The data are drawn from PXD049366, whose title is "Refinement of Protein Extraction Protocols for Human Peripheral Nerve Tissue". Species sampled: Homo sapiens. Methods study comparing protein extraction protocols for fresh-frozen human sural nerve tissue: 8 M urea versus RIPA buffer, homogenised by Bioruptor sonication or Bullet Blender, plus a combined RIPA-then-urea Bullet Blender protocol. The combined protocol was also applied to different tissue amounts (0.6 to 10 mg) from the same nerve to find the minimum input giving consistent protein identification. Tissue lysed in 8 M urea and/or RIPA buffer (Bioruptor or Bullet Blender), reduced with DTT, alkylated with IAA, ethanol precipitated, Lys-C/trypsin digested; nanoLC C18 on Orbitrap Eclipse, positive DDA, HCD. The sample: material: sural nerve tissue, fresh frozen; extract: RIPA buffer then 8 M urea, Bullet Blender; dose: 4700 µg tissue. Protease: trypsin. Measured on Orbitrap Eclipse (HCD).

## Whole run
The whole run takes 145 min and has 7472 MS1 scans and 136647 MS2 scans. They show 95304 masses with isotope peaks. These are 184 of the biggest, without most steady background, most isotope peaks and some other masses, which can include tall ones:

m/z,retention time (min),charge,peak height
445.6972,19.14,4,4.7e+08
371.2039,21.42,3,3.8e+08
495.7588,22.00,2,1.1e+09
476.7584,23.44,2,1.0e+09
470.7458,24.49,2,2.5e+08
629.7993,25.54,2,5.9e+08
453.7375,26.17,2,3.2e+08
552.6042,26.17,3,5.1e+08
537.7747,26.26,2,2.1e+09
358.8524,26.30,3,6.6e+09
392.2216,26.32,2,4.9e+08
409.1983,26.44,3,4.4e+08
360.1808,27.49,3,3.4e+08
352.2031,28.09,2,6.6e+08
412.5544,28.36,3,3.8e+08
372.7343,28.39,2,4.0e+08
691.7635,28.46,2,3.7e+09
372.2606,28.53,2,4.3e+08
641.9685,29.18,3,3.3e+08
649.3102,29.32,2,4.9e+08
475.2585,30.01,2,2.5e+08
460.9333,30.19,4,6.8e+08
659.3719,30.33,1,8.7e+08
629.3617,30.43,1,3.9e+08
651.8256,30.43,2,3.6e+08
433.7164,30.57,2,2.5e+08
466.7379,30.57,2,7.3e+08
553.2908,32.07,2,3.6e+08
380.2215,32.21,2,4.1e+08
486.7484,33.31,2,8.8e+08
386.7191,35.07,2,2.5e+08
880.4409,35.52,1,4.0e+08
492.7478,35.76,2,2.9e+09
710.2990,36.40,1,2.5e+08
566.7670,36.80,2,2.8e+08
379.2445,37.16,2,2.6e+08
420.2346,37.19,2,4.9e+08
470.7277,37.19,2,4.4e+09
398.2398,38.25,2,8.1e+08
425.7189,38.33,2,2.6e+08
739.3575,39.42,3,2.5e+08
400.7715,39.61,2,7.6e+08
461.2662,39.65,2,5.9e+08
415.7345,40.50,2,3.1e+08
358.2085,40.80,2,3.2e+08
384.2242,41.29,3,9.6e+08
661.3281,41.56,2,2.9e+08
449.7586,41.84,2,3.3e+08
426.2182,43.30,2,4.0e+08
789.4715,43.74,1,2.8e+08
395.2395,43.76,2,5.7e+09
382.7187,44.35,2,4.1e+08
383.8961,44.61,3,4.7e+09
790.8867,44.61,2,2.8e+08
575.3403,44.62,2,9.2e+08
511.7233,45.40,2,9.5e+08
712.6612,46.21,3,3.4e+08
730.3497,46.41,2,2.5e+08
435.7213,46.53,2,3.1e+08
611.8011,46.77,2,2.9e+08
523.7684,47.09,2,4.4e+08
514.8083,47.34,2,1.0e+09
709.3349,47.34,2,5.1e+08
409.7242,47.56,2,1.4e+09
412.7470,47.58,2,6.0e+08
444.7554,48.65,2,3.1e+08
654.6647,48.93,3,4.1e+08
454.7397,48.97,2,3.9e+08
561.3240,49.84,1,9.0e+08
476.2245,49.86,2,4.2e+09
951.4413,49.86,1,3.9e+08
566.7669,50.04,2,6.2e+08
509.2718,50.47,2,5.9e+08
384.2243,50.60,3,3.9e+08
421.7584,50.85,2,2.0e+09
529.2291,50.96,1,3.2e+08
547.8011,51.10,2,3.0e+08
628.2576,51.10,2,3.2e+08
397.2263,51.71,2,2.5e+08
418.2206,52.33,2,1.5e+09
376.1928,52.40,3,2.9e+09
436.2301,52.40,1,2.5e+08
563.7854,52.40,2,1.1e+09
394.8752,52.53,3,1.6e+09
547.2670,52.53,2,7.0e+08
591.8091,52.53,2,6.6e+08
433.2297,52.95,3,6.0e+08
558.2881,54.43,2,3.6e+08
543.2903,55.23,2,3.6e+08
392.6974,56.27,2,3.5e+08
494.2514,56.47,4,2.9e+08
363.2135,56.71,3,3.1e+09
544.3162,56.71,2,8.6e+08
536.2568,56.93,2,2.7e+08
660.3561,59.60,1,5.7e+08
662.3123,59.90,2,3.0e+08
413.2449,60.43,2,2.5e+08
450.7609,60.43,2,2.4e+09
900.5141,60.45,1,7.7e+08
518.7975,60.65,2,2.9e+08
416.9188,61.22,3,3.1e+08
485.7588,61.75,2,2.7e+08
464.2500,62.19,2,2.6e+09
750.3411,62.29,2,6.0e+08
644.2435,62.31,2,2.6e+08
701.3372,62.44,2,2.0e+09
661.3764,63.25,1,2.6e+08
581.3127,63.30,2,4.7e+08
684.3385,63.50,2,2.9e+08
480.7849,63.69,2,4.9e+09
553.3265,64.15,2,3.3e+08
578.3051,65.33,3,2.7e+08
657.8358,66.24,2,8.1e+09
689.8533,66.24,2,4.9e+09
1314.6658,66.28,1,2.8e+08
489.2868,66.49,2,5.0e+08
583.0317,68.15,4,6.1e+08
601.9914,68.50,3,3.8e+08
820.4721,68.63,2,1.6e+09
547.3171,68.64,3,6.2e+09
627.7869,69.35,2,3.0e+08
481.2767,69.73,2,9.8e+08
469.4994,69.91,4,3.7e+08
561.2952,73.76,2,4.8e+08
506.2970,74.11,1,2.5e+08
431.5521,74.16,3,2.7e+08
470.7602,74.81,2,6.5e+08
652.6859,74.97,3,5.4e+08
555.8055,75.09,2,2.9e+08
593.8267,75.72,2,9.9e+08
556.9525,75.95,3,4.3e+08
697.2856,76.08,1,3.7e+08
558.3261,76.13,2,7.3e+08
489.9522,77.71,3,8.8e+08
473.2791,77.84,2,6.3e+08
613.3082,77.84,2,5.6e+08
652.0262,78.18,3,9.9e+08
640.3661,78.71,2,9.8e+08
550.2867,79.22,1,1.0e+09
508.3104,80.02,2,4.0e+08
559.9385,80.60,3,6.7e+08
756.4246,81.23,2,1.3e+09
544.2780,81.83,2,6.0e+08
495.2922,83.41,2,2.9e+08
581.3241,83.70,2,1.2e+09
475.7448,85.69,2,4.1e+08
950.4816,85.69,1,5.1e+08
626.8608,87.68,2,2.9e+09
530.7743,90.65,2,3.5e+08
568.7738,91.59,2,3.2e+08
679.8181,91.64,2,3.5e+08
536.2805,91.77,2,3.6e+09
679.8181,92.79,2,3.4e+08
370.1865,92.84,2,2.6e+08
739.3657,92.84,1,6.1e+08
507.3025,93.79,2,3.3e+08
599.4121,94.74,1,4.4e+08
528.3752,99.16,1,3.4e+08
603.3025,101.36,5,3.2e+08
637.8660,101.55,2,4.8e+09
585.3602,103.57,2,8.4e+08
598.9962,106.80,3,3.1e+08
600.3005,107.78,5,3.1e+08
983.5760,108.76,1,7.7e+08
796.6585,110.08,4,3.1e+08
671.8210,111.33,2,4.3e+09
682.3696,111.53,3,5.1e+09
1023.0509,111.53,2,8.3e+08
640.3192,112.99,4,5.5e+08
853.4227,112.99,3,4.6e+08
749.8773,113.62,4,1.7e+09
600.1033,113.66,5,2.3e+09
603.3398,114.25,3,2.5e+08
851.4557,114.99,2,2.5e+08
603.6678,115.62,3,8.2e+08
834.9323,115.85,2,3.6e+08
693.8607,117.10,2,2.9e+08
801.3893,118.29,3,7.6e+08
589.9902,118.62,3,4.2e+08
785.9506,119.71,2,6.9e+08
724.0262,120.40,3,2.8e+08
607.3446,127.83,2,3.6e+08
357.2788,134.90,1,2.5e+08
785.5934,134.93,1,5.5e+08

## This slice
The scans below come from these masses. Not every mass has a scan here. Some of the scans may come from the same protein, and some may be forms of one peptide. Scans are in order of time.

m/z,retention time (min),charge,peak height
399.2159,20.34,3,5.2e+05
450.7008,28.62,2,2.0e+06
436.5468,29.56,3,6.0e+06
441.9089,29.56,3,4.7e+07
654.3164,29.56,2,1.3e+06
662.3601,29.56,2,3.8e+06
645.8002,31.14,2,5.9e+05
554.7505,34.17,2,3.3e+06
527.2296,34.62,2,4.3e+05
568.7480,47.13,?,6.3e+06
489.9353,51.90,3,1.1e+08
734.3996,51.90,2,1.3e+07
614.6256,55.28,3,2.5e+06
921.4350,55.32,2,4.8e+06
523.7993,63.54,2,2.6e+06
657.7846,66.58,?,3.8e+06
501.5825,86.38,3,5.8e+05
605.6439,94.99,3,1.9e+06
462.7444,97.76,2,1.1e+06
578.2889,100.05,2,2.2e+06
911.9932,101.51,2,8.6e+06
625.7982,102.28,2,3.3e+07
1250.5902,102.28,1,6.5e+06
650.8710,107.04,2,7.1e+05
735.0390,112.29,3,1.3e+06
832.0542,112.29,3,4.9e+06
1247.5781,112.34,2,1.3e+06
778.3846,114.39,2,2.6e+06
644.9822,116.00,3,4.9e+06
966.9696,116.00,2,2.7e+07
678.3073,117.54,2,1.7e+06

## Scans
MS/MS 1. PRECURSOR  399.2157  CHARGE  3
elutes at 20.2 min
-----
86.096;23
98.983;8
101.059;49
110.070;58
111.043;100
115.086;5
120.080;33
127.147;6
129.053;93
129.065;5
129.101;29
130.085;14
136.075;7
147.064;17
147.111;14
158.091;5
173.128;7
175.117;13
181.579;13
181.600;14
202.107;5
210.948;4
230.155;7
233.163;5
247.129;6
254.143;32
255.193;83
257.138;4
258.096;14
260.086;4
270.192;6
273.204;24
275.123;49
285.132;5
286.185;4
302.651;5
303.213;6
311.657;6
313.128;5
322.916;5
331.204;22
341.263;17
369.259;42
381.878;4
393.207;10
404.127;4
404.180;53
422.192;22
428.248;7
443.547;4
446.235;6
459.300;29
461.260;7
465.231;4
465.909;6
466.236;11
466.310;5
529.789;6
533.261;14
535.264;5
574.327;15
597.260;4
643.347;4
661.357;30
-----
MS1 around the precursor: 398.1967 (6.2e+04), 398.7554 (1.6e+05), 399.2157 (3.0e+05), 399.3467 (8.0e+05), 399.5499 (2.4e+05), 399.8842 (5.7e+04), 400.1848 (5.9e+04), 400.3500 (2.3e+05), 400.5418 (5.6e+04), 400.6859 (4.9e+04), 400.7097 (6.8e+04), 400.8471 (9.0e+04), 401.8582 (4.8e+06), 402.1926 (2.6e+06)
Interpretation: HHFISDGVRK
Probability: 0.99
Interpreted peaks:
Imm-H: 110.070
b3-H2O: 404.180
b2: 275.123
Imm-F: 120.080
y6: 661.357
y4: 459.300
y1-H2O: 129.101
Imm-L/I: 86.096
b3: 422.192
y5: 574.327
y1-NH3: 130.085
y1: 147.111
parent-H2O^3: 393.207
y8^2: 461.260
y4^2: 230.155
a2: 247.129
y2: 303.213
b5^2: 311.657
y9^2: 529.789
b5-H2O^2: 302.651
int SDG: 260.086
y6-H2O: 643.347
y2-NH3: 286.185

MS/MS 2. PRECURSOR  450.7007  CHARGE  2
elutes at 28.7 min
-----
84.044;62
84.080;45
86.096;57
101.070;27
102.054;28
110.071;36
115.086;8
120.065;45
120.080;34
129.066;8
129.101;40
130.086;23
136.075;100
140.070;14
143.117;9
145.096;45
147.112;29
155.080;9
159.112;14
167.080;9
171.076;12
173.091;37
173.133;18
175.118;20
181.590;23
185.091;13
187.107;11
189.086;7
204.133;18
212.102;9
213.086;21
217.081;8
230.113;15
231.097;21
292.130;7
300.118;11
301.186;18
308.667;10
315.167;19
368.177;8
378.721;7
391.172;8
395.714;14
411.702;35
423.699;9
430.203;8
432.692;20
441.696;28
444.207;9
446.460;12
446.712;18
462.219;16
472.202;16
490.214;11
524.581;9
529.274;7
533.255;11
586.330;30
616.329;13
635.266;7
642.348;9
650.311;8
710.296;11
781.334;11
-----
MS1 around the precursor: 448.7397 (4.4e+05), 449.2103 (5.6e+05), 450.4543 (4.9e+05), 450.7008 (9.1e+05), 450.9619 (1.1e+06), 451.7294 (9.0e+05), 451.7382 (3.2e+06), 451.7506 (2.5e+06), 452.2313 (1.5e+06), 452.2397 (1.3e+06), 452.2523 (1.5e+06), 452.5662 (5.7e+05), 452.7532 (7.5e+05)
Interpretation: TATSEYQT
Probability: 0.30
Interpreted peaks:
Imm-Y: 136.075
Imm-E-H2O: 84.044
y1: 120.065
a2: 145.096
b2: 173.091
parent-H2O^2: 441.696
y1-H2O: 102.054
Imm-Q: 101.070
y2-NH3: 231.097
a5: 462.219
b5-H2O: 472.202
y2-H2O: 230.113
y6-H2O: 710.296
b7: 781.334
b5: 490.214
b2-H2O: 155.080
b6-H2O: 635.266

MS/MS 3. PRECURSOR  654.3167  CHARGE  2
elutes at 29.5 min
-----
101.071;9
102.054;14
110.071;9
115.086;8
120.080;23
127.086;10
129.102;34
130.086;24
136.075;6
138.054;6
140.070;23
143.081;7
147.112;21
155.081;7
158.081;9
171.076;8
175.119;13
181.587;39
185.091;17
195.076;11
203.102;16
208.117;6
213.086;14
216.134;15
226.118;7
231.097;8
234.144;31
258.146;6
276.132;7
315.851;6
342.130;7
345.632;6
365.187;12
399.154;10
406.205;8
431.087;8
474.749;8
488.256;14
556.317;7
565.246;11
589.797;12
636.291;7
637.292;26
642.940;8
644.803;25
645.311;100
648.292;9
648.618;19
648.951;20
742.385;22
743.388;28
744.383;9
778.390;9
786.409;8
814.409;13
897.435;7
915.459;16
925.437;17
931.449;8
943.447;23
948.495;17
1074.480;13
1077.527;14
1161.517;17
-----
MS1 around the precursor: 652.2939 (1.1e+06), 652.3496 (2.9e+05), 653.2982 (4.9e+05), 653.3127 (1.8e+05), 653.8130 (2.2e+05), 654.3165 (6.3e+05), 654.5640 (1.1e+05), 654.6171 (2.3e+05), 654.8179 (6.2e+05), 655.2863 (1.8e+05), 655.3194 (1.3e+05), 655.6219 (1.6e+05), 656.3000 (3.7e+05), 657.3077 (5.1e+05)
Interpretation: ETEGLRQEMSK
Probability: 0.99
Interpreted peaks:
parent-H2O^2: 645.311
y1-H2O: 129.102
y2: 234.144
y1-NH3: 130.086
b8: 943.447
y1: 147.112
y8: 948.495
b10: 1161.517
b8-H2O: 925.437
a2: 203.102
a8: 915.459
y2-H2O: 216.134
a1: 102.054
y9: 1077.527
b2-H2O: 213.086
b9: 1074.480
b7: 814.409
y3: 365.187
y10^2: 589.797
b4-H2O: 399.154
y6: 778.390
Imm-Q: 101.071
a7: 786.409
b2: 231.097
y8-NH3: 931.449
y8^2: 474.749
b3-H2O: 342.130

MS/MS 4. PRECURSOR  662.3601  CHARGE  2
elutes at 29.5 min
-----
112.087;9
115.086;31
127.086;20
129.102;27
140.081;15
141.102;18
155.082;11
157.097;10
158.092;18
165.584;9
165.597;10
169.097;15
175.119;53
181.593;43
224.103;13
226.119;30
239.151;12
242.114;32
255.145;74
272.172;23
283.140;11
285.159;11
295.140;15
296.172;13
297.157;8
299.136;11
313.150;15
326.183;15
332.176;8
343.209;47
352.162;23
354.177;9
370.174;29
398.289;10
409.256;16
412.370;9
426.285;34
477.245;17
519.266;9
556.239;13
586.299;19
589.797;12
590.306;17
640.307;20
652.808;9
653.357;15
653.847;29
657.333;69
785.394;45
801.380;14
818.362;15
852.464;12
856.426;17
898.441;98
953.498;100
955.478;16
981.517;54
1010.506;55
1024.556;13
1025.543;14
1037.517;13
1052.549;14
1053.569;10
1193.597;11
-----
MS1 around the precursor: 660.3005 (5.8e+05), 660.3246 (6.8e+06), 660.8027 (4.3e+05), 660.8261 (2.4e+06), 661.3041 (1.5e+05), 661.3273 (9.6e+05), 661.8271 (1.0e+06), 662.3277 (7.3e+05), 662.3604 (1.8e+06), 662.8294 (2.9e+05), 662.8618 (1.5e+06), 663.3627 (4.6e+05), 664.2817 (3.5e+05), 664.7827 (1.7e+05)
Interpretation: LGVRPSQGGEAPR
Probability: 0.99
Interpreted peaks:
y9: 898.441
y2-NH3: 255.145
b10: 981.517
y1: 175.119
y3: 343.209
b4: 426.285
int PSQG: 370.174
parent-NH3^2: 653.847
y2: 272.172
y6: 586.299
y1-NH3: 158.092
b4-NH3: 409.256
int PSQ: 313.150
parent-H2O^2: 653.357
y3-NH3: 326.183
int PSQ-H2O: 295.140
y8: 801.380
b11: 1052.549
int PSQGGE: 556.239
y10-NH3: 1037.517
a11: 1024.556
b9: 852.464
y12-NH3: 1193.597
a4: 398.289
Imm-R-NH3: 112.087
y10-NH3^2: 519.266

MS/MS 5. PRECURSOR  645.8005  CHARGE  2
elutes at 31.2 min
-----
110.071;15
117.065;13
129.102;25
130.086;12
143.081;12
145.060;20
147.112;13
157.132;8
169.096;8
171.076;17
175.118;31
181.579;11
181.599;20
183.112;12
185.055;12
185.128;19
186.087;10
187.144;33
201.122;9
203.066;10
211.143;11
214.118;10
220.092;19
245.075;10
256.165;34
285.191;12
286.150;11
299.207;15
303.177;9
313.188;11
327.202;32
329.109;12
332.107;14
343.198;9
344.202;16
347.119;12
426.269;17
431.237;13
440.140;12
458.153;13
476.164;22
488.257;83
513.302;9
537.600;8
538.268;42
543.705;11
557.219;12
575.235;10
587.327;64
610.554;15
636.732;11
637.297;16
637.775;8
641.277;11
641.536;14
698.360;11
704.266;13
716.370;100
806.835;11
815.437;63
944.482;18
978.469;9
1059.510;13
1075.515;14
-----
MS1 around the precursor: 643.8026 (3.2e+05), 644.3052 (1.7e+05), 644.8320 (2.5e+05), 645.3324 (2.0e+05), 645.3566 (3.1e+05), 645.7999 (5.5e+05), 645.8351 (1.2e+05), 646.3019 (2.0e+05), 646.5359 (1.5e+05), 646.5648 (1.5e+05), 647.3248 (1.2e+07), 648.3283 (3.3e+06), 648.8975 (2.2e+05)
Interpretation: SGSDEVQ[Deamidated]VGQQR
Probability: 0.99
Interpreted peaks:
y6: 716.370
y4: 488.257
y5: 587.327
y7: 815.437
y1: 175.118
b5: 476.164
b2: 145.060
y8: 944.482
parent-NH3^2: 637.297
int SDE: 332.107
a2: 117.065
b5-H2O: 458.153
b7: 704.266
y3: 431.237
y9: 1059.510
b4-H2O: 329.109
int SD-H2O: 185.055
b6-H2O: 557.219
b4: 347.119
y2-NH3: 286.150
int SD: 203.066
int DE: 245.075
b6: 575.235
int GQ: 186.087
y2: 303.177

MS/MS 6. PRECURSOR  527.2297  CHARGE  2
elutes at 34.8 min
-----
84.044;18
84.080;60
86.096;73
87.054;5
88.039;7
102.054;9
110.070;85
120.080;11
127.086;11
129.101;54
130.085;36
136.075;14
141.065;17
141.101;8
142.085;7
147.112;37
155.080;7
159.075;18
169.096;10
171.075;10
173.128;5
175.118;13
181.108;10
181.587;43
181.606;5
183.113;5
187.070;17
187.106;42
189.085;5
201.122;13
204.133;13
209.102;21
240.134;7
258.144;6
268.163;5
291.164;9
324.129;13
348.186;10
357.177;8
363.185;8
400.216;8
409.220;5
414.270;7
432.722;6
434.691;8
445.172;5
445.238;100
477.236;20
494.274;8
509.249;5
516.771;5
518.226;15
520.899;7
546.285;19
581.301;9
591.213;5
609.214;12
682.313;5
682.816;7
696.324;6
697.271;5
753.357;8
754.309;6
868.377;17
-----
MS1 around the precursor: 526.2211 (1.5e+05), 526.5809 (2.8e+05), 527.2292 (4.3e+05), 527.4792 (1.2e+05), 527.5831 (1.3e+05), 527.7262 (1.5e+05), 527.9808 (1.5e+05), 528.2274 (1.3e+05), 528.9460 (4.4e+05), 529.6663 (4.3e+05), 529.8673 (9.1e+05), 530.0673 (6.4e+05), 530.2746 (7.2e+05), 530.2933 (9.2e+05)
Interpretation: ADIGC[Trioxidation]TPGSGK
Probability: 0.90
Interpreted peaks:
y5: 445.238
Imm-L/I: 86.096
Imm-K-NH3: 84.080
y1-H2O: 129.101
y2-NH3: 187.106
y1: 147.112
y1-NH3: 130.085
y6: 546.285
a2: 159.075
b2: 187.070
parent-H2O^2: 518.226
y2: 204.133
b6: 609.214
int PG-CO: 127.086
y4: 348.186
y3: 291.164
b4: 357.177
Imm-D: 88.039
int PG: 155.080
y7: 697.271

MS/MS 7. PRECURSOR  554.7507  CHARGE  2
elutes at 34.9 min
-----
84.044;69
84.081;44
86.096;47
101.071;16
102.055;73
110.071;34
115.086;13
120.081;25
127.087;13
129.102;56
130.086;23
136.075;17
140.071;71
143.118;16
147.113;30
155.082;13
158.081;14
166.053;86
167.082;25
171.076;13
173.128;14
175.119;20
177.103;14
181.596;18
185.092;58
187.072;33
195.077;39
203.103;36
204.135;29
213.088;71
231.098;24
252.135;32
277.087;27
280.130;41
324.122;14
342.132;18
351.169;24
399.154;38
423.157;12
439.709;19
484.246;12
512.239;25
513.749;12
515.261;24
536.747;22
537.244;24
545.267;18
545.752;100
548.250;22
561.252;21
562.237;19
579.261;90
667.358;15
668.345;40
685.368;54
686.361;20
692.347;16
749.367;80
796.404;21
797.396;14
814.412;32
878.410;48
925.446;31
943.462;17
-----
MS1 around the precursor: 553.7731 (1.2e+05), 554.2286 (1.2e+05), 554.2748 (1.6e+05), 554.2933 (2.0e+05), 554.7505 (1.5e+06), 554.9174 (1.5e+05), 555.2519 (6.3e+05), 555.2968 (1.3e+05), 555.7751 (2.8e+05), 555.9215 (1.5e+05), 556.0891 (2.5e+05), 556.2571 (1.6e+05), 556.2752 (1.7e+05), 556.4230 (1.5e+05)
Compared with scan 3, this peptide measures about 199.13 Da lighter. The peaks in common include that scan's b2, b7 and b8. Shifted by that mass: scan 3's y3 to 166.053 (y1 here), y6 to 579.261 (y4 here), y8 to 749.367 (y6 here), y9 to 878.410 (y7 here).
Interpretation: ETEGLRQEM[Oxidation]
Probability: 0.99
Interpreted peaks:
parent-H2O^2: 545.752
y4: 579.261
y1: 166.053
y6: 749.367
a1: 102.055
b2-H2O: 213.088
Imm-E-H2O: 84.044
y6-CH4SO: 685.368
y7: 878.410
Imm-L/I: 86.096
b6-H2O: 668.345
b4-H2O: 399.154
a2: 203.103
int EG: 187.072
b7: 814.412
b8-H2O: 925.446
y2-H2O: 277.087
b5-H2O: 512.239
y4-CH4SO: 515.261
b2: 231.098
b7-H2O: 796.404
y4-H2O: 561.252
y4-NH3: 562.237
y7^2: 439.709
b3-H2O: 342.132
b8: 943.462
Imm-Q: 101.071
y5: 692.347
y3: 423.157

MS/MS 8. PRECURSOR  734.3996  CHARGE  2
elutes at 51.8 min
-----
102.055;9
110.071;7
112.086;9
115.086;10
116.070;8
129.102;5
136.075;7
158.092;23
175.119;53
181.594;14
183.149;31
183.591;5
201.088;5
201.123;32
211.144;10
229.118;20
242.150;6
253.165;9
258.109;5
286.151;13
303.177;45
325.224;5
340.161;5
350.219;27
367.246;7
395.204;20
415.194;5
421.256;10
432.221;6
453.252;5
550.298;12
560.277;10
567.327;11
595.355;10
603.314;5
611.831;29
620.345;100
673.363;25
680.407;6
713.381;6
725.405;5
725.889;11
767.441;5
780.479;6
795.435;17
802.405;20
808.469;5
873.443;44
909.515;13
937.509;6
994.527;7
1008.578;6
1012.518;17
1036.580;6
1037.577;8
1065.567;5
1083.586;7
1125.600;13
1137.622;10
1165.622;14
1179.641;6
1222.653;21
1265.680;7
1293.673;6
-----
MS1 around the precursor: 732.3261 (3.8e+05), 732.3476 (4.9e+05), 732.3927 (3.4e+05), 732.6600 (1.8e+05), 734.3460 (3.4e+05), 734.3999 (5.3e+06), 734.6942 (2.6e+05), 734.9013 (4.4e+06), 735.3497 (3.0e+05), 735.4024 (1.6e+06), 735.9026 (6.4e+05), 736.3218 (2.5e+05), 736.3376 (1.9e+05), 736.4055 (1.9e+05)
Interpretation: VEPLRAELQEGAR
Probability: 0.99
Interpreted peaks:
y11^2: 620.345
y1: 175.119
y3: 303.177
y8: 873.443
a2: 201.123
int PL-CO: 183.149
b11^2: 611.831
y6: 673.363
y1-NH3: 158.092
b11: 1222.653
b2: 229.118
y7: 802.405
b7: 795.435
y9-NH3: 1012.518
b10: 1165.622
y3-NH3: 286.151
y10-NH3: 1125.600
int PLRAE: 567.327
parent-NH3^2: 725.889
int PL: 211.144
b5: 595.355
a10: 1137.622
y5: 560.277
Imm-E: 102.055
Imm-R-NH3: 112.086
b9 M+1: 1037.577
a12: 1265.680
int PLR: 367.246
y4: 432.221
int LQ: 242.150
b9: 1036.580
b12: 1293.673
int PLRAEL: 680.407
a9: 1008.578
int QE: 258.109
y4-NH3: 415.194
int AE: 201.088
b11-NH3^2: 603.314
a7: 767.441

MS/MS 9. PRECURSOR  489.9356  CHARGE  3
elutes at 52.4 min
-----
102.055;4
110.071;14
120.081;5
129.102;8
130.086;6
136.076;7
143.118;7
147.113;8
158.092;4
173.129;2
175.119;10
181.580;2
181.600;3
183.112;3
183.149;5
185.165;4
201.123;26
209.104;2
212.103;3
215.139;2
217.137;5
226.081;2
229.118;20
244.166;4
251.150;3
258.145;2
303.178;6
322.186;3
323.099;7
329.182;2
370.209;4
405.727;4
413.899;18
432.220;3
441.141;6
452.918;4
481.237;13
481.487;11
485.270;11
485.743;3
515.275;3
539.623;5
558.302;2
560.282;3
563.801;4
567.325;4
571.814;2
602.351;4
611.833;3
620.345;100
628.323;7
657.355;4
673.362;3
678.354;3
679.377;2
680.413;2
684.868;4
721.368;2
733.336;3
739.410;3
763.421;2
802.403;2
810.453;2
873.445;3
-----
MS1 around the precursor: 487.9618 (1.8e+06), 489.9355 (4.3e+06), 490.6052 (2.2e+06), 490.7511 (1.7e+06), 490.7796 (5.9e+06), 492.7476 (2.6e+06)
The same neutral mass as scan 8, at another charge. Recurring here: scan 8's y1, y3, y4, y5, y6, y7, y8 and y11^2.
Interpretation: VEPLRAELQEGAR
Probability: 0.99
Interpreted peaks:
y11^2: 620.345
a2: 201.123
b2: 229.118
y11^3: 413.899
y1: 175.119
y3: 303.178
y12^2: 684.868
int PLRAE: 567.325
Imm-E: 102.055
y1-NH3: 158.092
y4: 432.220
y5: 560.282
y8: 873.445
y9^2: 515.275
y6: 673.362
y10^2: 571.814
y7: 802.403
int PLRAEL: 680.413

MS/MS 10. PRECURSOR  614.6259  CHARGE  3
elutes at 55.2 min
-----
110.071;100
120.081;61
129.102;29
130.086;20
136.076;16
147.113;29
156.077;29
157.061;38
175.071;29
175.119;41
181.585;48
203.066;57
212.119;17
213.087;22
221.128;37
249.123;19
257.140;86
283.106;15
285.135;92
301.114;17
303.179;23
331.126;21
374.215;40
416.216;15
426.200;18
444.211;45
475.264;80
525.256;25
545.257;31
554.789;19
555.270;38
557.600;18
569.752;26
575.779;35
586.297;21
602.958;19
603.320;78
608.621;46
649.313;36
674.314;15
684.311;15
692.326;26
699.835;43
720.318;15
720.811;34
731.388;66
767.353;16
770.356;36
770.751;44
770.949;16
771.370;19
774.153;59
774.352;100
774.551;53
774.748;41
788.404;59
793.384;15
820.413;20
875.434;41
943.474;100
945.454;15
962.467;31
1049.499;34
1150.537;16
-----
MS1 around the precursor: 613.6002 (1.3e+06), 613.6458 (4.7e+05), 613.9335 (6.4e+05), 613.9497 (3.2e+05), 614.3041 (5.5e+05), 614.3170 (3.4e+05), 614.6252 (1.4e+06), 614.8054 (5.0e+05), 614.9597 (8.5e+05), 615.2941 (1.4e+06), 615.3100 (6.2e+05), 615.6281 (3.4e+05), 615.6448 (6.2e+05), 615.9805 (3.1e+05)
Interpretation: SDAGLTFTSSSGQQTAQR
Probability: 0.99
Interpreted peaks:
y4: 475.264
y5: 603.320
y6: 731.388
Imm-F: 120.081
y7: 788.404
b2: 203.066
parent-H2O^3: 608.621
b5: 444.211
y13^2: 699.835
y8: 875.434
y1: 175.119
y3: 374.215
int TF-CO: 221.128
y12^2: 649.313
y11^2: 575.779
y10: 1049.499
b6: 545.257
y9: 962.467
a2: 175.071
b7: 692.326
y10^2: 525.256
y2: 303.179
y5-NH3: 586.297
b4: 331.126
y16^2: 820.413
y7-NH3: 771.370
int TF: 249.123
b5-H2O: 426.200
y11: 1150.537
a5: 416.216
b8: 793.384
b7-H2O: 674.314

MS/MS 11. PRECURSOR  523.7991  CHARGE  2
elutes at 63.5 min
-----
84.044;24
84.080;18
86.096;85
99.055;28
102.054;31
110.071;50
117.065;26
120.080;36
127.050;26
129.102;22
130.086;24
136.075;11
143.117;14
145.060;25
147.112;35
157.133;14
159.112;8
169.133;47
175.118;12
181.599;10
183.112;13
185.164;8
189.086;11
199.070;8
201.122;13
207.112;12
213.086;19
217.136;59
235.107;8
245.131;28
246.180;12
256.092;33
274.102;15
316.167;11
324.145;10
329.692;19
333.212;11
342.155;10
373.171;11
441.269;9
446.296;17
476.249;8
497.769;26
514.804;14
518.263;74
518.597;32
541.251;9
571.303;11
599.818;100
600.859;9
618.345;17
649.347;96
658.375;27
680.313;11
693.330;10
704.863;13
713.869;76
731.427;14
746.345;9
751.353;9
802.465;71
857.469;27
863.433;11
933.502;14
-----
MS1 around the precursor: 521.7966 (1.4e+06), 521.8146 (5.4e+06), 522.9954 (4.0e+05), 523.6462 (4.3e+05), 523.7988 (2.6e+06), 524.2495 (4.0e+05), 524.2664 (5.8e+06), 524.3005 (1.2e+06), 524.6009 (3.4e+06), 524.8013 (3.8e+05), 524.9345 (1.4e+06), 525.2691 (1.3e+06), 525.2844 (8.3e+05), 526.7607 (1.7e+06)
Interpretation: IMAIEQTIK
Probability: 0.99
Interpreted peaks:
Imm-L/I: 86.096
y7: 802.465
a2: 217.136
y1: 147.112
Imm-E: 102.054
b2: 245.131
y1-NH3: 130.086
Imm-E-H2O: 84.044
y1-H2O: 129.102
Imm-K-NH3: 84.080
y5: 618.345
y8: 933.502
y6: 731.427
b3: 316.167

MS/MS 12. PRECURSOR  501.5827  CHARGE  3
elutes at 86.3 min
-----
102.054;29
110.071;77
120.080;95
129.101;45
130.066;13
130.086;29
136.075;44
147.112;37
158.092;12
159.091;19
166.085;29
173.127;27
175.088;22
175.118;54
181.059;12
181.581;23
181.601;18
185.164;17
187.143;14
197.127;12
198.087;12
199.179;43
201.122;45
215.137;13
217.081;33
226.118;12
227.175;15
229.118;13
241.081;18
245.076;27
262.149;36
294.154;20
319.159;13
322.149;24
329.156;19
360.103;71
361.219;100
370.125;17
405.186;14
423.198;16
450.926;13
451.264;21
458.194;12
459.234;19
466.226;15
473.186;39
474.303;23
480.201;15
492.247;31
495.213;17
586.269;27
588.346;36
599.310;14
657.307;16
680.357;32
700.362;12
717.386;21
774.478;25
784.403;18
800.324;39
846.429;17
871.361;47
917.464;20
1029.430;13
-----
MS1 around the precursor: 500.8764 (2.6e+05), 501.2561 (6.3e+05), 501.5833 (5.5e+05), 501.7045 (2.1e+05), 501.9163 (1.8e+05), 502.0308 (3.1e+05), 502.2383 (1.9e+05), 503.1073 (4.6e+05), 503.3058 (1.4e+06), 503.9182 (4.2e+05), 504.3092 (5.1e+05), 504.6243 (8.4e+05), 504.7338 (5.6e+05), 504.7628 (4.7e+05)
Interpretation: DEDIIAEENIVSR
Probability: 0.99
Interpreted peaks:
y3: 361.219
b3: 360.103
y1: 175.118
b4: 473.186
y2: 262.149
y5: 588.346
a2: 217.081
Imm-E: 102.054
b2: 245.076
b5: 586.269
y4: 474.303
y6: 717.386
y8: 917.464
y8^2: 459.234
y7: 846.429
b6: 657.307
b9: 1029.430
y1-NH3: 158.092
y6-NH3: 700.362

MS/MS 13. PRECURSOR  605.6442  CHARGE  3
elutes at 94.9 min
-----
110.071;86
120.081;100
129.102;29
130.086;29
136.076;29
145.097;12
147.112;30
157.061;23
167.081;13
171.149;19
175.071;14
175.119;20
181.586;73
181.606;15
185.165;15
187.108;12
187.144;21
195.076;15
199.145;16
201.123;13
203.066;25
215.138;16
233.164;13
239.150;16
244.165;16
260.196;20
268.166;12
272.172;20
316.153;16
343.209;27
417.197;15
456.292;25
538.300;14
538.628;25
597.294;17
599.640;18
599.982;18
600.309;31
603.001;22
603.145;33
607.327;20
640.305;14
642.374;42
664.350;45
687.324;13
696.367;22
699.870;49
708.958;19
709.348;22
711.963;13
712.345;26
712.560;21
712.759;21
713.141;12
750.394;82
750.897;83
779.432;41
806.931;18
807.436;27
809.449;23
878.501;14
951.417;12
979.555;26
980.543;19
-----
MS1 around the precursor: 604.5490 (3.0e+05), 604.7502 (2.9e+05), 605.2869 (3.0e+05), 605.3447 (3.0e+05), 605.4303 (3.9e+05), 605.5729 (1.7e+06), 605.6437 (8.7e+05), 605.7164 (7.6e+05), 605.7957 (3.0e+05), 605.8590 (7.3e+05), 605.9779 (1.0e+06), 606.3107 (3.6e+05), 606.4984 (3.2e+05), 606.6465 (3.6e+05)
Interpretation: SDITANSFTVHWIAPR
Probability: 0.99
Interpreted peaks:
Imm-F: 120.081
Imm-H: 110.071
y13^2 M+1: 750.897
y13^2: 750.394
y12^2: 699.870
y11^2: 664.350
y5: 642.374
y6: 779.432
y3: 343.209
y14^2 M+1: 807.436
y8: 979.555
y4: 456.292
b2: 203.066
int IT-CO: 187.144
y2: 272.172
y1: 175.119
y10^2: 607.327
y14^2: 806.931
parent-H2O^3: 599.640
b3: 316.153
int IT: 215.138
b4: 417.197
y7: 878.501
a2: 175.071
int TV: 201.123

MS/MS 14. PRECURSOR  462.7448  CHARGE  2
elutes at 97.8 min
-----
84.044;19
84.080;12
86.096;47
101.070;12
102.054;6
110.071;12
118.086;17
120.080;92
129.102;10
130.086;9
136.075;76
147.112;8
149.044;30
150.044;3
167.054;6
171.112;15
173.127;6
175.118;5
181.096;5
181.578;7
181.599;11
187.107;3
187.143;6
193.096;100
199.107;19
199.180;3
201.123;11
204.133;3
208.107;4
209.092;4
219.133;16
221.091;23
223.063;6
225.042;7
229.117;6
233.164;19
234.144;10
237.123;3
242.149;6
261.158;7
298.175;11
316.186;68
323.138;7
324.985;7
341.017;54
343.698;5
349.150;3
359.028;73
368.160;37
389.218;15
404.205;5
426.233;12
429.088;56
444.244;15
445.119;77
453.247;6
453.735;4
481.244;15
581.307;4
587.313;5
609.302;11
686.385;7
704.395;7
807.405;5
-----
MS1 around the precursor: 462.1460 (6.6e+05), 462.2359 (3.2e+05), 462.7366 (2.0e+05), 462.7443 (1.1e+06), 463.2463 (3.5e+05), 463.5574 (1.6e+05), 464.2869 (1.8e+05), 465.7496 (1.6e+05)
Interpretation: GYFIQPTV
Probability: 0.99
Interpreted peaks:
a2: 193.096
Imm-F: 120.080
Imm-Y: 136.075
y3: 316.186
Imm-L/I: 86.096
b3: 368.160
b2: 221.091
Imm-Q-NH3: 84.044
int FI-CO: 233.164
int PT: 199.107
y1: 118.086
y2: 219.133
y4: 444.244
b4: 481.244
int PT-CO: 171.112
int FIQ: 389.218
Imm-Q: 101.070
y4-H2O: 426.233
b5: 609.302
y2-H2O: 201.123
y3-H2O: 298.175
int FI: 261.158
y6-H2O: 686.385
y6: 704.395
int IQ: 242.149
a4: 453.247
int PT-H2O: 181.096
b7: 807.405
a5: 581.307
parent-H2O^2: 453.735

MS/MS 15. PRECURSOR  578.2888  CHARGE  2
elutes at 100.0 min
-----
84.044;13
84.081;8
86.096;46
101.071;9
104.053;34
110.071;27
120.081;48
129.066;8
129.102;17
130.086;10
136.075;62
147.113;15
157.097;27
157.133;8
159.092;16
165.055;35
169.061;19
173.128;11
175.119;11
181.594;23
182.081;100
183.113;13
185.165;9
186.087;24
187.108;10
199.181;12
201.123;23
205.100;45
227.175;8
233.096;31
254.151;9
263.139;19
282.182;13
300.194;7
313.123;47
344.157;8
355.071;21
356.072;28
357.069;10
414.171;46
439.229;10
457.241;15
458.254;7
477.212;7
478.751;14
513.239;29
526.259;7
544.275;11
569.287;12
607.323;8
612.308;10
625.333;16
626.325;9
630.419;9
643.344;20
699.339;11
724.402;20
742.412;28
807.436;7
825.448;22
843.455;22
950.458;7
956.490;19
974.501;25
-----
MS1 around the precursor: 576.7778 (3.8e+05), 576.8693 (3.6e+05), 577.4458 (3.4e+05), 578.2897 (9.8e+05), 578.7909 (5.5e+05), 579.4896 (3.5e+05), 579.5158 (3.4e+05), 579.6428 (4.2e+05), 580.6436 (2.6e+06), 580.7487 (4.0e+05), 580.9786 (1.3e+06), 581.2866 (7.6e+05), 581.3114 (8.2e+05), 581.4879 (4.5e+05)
Interpretation: GQGTLSVVTMY
Probability: 0.99
Interpreted peaks:
y1: 182.081
Imm-Y: 136.075
y2: 313.123
Imm-L/I: 86.096
y3: 414.171
int TM-CO: 205.100
Imm-M: 104.053
int TM: 233.096
y4: 513.239
b8: 742.412
b10: 974.501
b2: 186.087
int LS: 201.123
b9: 843.455
b9-H2O: 825.448
b7: 643.344
b8-H2O: 724.402
b10-H2O: 956.490
b2-NH3: 169.061
b7-H2O: 625.333
b5: 457.241
int LSV-H2O: 282.182
Imm-Q-NH3: 84.044
int LS-H2O: 183.113
parent-H2O^2: 569.287
y6: 699.339
b6: 544.275
int LS-CO: 173.128
b5-H2O: 439.229
int SV: 187.108
y5: 612.308
Imm-Q: 101.071
b4: 344.157
b6-H2O: 526.259
int LSV: 300.194

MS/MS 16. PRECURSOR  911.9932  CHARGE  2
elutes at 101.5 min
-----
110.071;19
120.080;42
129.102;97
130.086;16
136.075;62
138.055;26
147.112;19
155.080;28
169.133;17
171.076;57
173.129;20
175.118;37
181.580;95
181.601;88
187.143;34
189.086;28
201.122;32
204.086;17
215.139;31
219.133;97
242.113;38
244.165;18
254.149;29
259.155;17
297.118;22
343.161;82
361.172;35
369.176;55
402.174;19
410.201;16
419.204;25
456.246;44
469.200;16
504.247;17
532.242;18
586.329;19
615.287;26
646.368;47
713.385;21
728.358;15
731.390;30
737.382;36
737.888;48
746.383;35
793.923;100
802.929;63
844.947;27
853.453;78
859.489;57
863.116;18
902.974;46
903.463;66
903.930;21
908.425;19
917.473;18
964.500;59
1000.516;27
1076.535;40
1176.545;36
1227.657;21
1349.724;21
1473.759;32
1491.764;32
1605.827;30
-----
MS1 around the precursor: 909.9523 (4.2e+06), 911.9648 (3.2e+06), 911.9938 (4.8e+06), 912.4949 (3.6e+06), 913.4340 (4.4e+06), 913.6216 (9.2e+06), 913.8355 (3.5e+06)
Interpretation: STATISGLKPGVDYTITV
Probability: 0.99
Interpreted peaks:
b16-H2O^2: 793.923
y2: 219.133
b4-H2O: 343.161
b17^2: 853.453
b16^2: 802.929
Imm-Y: 136.075
y9: 964.500
b9: 859.489
b2-H2O: 171.076
int PGVD: 369.176
b15-H2O^2 M+1: 737.888
parent-H2O^2: 902.974
b5-H2O: 456.246
b3-H2O: 242.113
b15-H2O^2: 737.382
b15^2: 746.383
b4: 361.172
int TI-CO: 187.143
y2-H2O: 201.122
b15-H2O: 1473.759
b15: 1491.764
int TI: 215.139
b8: 731.390
int PGV: 254.149
int PG: 155.080
b2: 189.086
b17-NH3^2: 844.947
b8-H2O: 713.385
y13: 1349.724
b13: 1227.657
int PGVDY: 532.242

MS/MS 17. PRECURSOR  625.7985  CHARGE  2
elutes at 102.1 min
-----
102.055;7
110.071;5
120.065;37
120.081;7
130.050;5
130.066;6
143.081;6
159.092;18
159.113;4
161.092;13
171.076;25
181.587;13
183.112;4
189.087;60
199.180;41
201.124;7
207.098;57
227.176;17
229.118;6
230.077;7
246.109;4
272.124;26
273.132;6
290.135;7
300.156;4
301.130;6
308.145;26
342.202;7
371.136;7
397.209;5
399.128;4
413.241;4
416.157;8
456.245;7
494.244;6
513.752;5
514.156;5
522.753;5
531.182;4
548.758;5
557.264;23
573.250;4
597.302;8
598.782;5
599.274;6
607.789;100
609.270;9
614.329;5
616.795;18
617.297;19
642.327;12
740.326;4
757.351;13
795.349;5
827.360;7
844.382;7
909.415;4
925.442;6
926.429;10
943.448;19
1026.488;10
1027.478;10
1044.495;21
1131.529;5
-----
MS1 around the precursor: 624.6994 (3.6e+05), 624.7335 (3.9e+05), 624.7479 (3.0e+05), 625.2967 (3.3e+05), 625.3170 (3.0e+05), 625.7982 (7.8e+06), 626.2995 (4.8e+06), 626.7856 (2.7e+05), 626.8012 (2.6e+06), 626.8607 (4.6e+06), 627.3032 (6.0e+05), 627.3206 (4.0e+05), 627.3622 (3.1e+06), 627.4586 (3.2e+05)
Interpretation: LLDNWDSVTST
Probability: 0.99
Interpreted peaks:
y2-H2O: 189.087
y2: 207.098
a2: 199.180
y1: 120.065
y3: 308.145
b9: 1044.495
b8: 943.448
parent-H2O^2 M+1: 617.297
Imm-W: 159.092
parent-H2O^2: 616.795
b2: 227.176
b6: 757.351
b5: 642.327
b9-H2O: 1026.488
b8-NH3: 926.429
b9-NH3: 1027.478
y6: 609.270
int DNW: 416.157
int VT: 201.124
y3-H2O: 290.135
b3: 342.202
b7: 844.382
b7-NH3: 827.360
y1-H2O: 102.055
int DN: 230.077
b4: 456.245
y5: 494.244
int NW-CO: 273.132
b8-H2O: 925.442
int NW: 301.130
int LD: 229.118
b10: 1131.529
a5: 614.329
y7: 795.349
int VT-H2O: 183.112
int DNWD: 531.182
b6-NH3: 740.326

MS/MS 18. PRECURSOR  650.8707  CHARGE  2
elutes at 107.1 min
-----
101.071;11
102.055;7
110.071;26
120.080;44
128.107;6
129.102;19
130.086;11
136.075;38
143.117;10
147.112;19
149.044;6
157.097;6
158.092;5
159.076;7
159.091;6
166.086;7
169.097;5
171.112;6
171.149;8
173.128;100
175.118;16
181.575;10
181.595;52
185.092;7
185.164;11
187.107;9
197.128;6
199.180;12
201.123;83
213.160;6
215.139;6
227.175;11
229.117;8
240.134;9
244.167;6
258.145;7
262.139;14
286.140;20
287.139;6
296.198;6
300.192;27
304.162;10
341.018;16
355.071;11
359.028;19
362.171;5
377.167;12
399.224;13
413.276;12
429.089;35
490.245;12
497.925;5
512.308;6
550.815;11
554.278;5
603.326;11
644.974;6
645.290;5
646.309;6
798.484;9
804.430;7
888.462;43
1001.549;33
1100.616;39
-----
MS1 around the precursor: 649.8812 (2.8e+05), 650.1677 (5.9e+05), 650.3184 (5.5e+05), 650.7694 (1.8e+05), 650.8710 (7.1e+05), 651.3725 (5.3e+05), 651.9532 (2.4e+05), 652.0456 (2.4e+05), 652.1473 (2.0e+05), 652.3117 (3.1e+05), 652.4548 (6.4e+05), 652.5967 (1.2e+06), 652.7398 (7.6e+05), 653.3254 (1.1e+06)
Interpretation: TVVLGDLLIDDK
Probability: 0.99
Interpreted peaks:
a2: 173.128
b2: 201.123
y8: 888.462
y10: 1100.616
y9: 1001.549
b3: 300.192
int LGD: 286.140
y1-H2O: 129.102
y1: 147.112
y2: 262.139
int LGDL: 399.224
int LL-CO: 199.180
y4: 490.245
y3: 377.167
b4: 413.276
int VL-CO: 185.164
y1-NH3: 130.086
int LL: 227.175
y10^2: 550.815
y5: 603.326
int LG-CO: 143.117
int DL: 229.117
int LG: 171.112
int VL: 213.160

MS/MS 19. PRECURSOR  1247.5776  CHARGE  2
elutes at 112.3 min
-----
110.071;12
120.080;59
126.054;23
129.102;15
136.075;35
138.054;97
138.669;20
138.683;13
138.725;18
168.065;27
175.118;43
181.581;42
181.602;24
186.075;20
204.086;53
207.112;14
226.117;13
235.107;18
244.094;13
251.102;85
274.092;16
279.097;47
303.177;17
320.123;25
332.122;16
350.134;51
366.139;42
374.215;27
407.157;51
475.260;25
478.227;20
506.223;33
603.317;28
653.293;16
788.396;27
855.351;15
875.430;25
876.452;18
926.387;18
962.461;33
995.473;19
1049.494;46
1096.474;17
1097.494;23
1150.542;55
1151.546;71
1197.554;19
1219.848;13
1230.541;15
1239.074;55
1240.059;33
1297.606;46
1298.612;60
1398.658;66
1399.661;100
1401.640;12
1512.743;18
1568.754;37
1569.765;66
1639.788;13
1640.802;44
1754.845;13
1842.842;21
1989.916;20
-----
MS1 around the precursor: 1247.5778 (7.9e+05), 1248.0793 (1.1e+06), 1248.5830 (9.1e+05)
Against scan 10, this peptide measures about 652.28 Da heavier. Recurring here: scan 10's y3, y4, y5, y7, y8, y9, y10 and y11. Shifted by that mass: scan 10's b2 to 855.351 (b8 here), b6 to 1197.554 (b12 here).
Interpretation: DYAGVFSDAGLTFTSSSGQQTAQR
Probability: 0.99
Interpreted peaks:
y13 M+1: 1399.661
a2: 251.102
y11 M+1: 1151.546
y15 M+1: 1569.765
y13: 1398.658
y12 M+1: 1298.612
Imm-F: 120.080
y11: 1150.542
parent-NH3^2: 1239.074
b3: 350.134
b4: 407.157
b2: 279.097
y12: 1297.606
y10: 1049.494
y1: 175.118
y15: 1568.754
Imm-Y: 136.075
y9: 962.461
b5: 506.223
y5: 603.317
y7: 788.396
y3: 374.215
y8: 875.430
y4: 475.260
a5: 478.227
b12: 1197.554
b9: 926.387
int YA: 235.107
y2: 303.177
b6: 653.293
b3-H2O: 332.122
b8: 855.351
int YA-CO: 207.112
y16: 1639.788
y17: 1754.845
int DAG: 244.094

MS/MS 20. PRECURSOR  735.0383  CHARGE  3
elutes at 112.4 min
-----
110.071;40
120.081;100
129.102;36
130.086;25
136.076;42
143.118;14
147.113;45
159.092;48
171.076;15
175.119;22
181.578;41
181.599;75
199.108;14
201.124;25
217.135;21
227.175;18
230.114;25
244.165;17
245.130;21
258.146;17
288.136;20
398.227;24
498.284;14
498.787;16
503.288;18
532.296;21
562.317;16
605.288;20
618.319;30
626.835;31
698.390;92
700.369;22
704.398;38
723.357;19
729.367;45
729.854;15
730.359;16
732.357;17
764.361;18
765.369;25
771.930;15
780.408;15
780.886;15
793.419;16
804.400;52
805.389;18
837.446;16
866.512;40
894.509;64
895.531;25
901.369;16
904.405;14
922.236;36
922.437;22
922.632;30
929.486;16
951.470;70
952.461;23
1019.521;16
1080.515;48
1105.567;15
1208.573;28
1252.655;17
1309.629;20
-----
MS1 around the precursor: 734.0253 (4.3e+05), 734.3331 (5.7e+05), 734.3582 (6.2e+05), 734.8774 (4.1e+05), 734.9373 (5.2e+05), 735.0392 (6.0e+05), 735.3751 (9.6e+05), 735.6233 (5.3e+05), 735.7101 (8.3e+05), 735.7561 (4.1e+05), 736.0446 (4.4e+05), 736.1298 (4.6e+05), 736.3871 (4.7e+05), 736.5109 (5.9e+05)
Interpretation: LREQ[Deamidated]LGPVTQEFWDNLEK
Probability: 0.90
Interpreted peaks:
Imm-F: 120.081
b6: 698.390
y7: 951.470
b8: 894.509
y6: 804.400
Imm-W: 159.092
y8: 1080.515
y1: 147.113
parent-NH3^3: 729.367
b11^2: 626.835
y5: 618.319
y9: 1208.573
y1-NH3: 130.086
int VT: 201.124
b7^2: 398.227
b12^2: 700.369
y10: 1309.629
y4: 503.288
y2-H2O: 258.146
b11: 1252.655
b10^2: 562.317
b9^2 M+1: 498.787
b13^2: 793.419
b9^2: 498.284

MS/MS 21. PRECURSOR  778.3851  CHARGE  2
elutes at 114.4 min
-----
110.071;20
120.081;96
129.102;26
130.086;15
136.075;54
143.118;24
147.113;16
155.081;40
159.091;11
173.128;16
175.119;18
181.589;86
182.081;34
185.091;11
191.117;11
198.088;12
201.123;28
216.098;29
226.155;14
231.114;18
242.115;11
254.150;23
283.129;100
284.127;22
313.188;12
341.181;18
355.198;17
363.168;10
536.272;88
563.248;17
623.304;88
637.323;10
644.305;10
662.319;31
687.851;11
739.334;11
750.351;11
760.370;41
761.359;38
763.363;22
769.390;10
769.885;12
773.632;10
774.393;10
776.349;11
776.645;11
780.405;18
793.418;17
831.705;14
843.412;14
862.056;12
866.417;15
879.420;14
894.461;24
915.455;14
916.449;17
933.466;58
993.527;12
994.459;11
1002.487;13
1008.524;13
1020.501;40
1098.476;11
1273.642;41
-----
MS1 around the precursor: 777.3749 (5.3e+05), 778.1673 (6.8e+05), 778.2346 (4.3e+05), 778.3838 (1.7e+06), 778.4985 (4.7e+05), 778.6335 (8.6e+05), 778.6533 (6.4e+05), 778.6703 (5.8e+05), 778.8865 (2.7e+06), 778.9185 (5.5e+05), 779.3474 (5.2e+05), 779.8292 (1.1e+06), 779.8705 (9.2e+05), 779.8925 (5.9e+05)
Interpretation: NTFAEVTGLSPGVTY
Probability: 0.99
Interpreted peaks:
y2: 283.129
Imm-F: 120.081
y5: 536.272
y6: 623.304
b9: 933.466
Imm-Y: 136.075
b13: 1273.642
b10: 1020.501
int PG: 155.081
y1: 182.081
b6: 662.319
b2: 216.098
int VT: 201.123
y9: 894.461
int PGV: 254.150
b7: 763.363
int SPGV: 341.181
b5: 563.248
int GLSP: 355.198
b9-NH3: 916.449
y8: 793.418
int VT-CO: 173.128
b9-H2O: 915.455
b10-H2O: 1002.487
b2-H2O: 198.088
y10: 993.527
int SPG: 242.115
int SP: 185.091
parent-H2O^2: 769.390
b6-H2O: 644.305
b3: 363.168

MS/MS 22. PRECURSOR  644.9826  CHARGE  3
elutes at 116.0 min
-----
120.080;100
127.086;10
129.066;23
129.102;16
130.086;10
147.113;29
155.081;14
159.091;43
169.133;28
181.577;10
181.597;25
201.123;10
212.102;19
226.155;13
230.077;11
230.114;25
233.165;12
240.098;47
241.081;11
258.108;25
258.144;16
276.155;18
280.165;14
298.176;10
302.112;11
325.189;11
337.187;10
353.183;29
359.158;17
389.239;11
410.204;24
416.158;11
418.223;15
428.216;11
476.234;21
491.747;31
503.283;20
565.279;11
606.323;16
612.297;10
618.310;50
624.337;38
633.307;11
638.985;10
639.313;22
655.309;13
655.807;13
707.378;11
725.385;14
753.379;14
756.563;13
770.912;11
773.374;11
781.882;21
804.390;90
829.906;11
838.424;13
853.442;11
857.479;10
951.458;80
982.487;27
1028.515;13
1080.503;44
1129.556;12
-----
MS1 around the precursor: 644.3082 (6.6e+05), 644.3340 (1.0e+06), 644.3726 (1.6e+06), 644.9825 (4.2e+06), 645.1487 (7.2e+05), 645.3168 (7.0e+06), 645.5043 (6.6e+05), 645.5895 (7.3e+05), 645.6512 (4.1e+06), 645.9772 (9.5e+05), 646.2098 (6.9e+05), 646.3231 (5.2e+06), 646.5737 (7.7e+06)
Relative to scan 20, the neutral mass is about 270.17 Da lighter. Recurring here: that scan's y1, y4, y5, y6, y7 and y8. Shifted by that mass: that scan's b6 to 428.216 (b4 here), b8 to 624.337 (b6 here), b11 to 982.487 (b9 here).
Interpretation: EQLGPVTQEFWDNLEK
Probability: 0.99
Interpreted peaks:
Imm-F: 120.080
y6: 804.390
y7: 951.458
y5: 618.310
b2-H2O: 240.098
y8: 1080.503
Imm-W: 159.091
b6: 624.337
y1: 147.113
b3-H2O: 353.183
b9: 982.487
a2: 230.114
b2: 258.108
b4-H2O: 410.204
parent-NH3^3: 639.313
y7^2: 476.234
y13^2: 781.882
y4: 503.283
y2: 276.155
int TQE: 359.158
y2-H2O: 258.144
b6-H2O: 606.323
y1-H2O: 129.102
b7: 725.385
int GP: 155.081
int PVT-H2O: 280.165
y14^2: 838.424
y10^2 M+1: 655.807
y10^2: 655.309
b10: 1129.556
b7-H2O: 707.378
b8: 853.442
b4: 428.216
y13-NH3^2: 773.374
y14-NH3^2: 829.906
int WD: 302.112
b2-NH3: 241.081
int WDN: 416.158
y3: 389.239
int DN: 230.077
int GP-CO: 127.086
parent-H2O^3: 638.985
y1-NH3: 130.086
int VT: 201.123
int PVT: 298.176

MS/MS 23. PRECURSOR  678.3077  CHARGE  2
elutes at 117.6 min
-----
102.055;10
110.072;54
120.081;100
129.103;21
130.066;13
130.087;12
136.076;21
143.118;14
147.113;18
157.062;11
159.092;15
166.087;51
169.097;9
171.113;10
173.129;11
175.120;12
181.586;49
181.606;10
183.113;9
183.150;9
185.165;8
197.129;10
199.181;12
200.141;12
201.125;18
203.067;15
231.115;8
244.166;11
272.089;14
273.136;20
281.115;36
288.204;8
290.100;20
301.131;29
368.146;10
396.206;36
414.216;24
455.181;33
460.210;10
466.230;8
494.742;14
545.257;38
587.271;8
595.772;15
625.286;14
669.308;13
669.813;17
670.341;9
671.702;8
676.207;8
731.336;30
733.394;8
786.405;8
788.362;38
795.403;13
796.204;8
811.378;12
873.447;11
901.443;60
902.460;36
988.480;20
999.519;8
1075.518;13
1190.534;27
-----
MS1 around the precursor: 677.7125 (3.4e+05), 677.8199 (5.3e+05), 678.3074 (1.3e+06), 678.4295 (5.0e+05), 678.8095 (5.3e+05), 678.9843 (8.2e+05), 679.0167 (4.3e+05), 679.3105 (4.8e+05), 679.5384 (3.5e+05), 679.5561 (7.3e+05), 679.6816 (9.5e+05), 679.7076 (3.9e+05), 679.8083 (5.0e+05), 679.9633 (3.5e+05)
Interpretation: HYLMWGLSSDF
Probability: 0.99
Interpreted peaks:
Imm-F: 120.081
b7: 901.443
Imm-H: 110.072
y1: 166.087
b6: 788.362
b4: 545.257
b3-H2O: 396.206
y2: 281.115
y4: 455.181
b5: 731.336
b2: 301.131
b10: 1190.534
b3: 414.216
Imm-Y: 136.076
a2: 273.136
b8: 988.480
int SSD: 290.100
int LS: 201.125
parent-H2O^2 M+1: 669.813
b10^2: 595.772
int SD: 203.067
Imm-W: 159.092
int GL-CO: 143.118
b8^2: 494.742
y6: 625.286
int SSD-H2O: 272.089
parent-H2O^2: 669.308
b9: 1075.518
a7: 873.447
int LS-CO: 173.129
y3: 368.146
int GL: 171.113
int LS-H2O: 183.113

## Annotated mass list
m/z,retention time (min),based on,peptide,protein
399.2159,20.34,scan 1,HHFISDGVRK,C3
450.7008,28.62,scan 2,TATSEYQT (only a guess),"F2, if the peptide is right"
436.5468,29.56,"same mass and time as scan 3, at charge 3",ETEGLRQEMSK,APOA1
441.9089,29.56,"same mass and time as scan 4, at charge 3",LGVRPSQGGEAPR,FN1
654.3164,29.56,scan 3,ETEGLRQEMSK,APOA1
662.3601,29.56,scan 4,LGVRPSQGGEAPR,FN1
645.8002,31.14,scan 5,SGSDEVQ[Deamidated]VGQQR,C3
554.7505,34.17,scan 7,ETEGLRQEM[Oxidation],APOA1
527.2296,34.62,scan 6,ADIGC[Trioxidation]TPGSGK,C3
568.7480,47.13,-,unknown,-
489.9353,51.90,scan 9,VEPLRAELQEGAR,APOA1
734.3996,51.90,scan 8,VEPLRAELQEGAR,APOA1
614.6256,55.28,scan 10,SDAGLTFTSSSGQQTAQR,C3
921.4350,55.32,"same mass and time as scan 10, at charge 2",SDAGLTFTSSSGQQTAQR,C3
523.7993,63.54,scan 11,IMAIEQTIK,C3
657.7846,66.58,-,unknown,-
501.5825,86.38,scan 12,DEDIIAEENIVSR,C3
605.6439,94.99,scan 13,SDITANSFTVHWIAPR,FN1
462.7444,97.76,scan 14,GYFIQPTV,ALDH2
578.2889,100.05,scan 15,GQGTLSVVTMY,C3
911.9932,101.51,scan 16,STATISGLKPGVDYTITV,FN1
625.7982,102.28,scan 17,LLDNWDSVTST,APOA1
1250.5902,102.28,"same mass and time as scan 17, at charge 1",LLDNWDSVTST,APOA1
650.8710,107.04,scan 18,TVVLGDLLIDDK,NT5C
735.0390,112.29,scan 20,LREQ[Deamidated]LGPVTQEFWDNLEK,APOA1
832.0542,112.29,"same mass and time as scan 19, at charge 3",DYAGVFSDAGLTFTSSSGQQTAQR,C3
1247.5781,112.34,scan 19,DYAGVFSDAGLTFTSSSGQQTAQR,C3
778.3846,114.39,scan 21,NTFAEVTGLSPGVTY,FN1
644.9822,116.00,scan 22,EQLGPVTQEFWDNLEK,APOA1
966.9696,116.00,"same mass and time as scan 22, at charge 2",EQLGPVTQEFWDNLEK,APOA1
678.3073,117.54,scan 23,HYLMWGLSSDF,C3

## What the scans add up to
- Scans 1, 5, 6, 10, 11, 12, 15, 19 and 23: 9 peptides of Complement C3 (C3, P01024). These scans cover residues 623-657, 752-764, 918-927, 1338-1348, 1562-1582 and 1601-1611 of its 1663 residues.
- Scans 3, 7, 8, 9, 17, 20 and 22: 6 peptides of Apolipoprotein A-I (APOA1, P02647). These scans cover residues 70-80, 84-112 and 143-155 of its 267 residues.
- Scans 4, 13, 16 and 21: 4 peptides of Fibronectin (FN1, P02751). These scans cover residues 959-973, 1117-1129, 1458-1473 and 1592-1609 of its 2477 residues.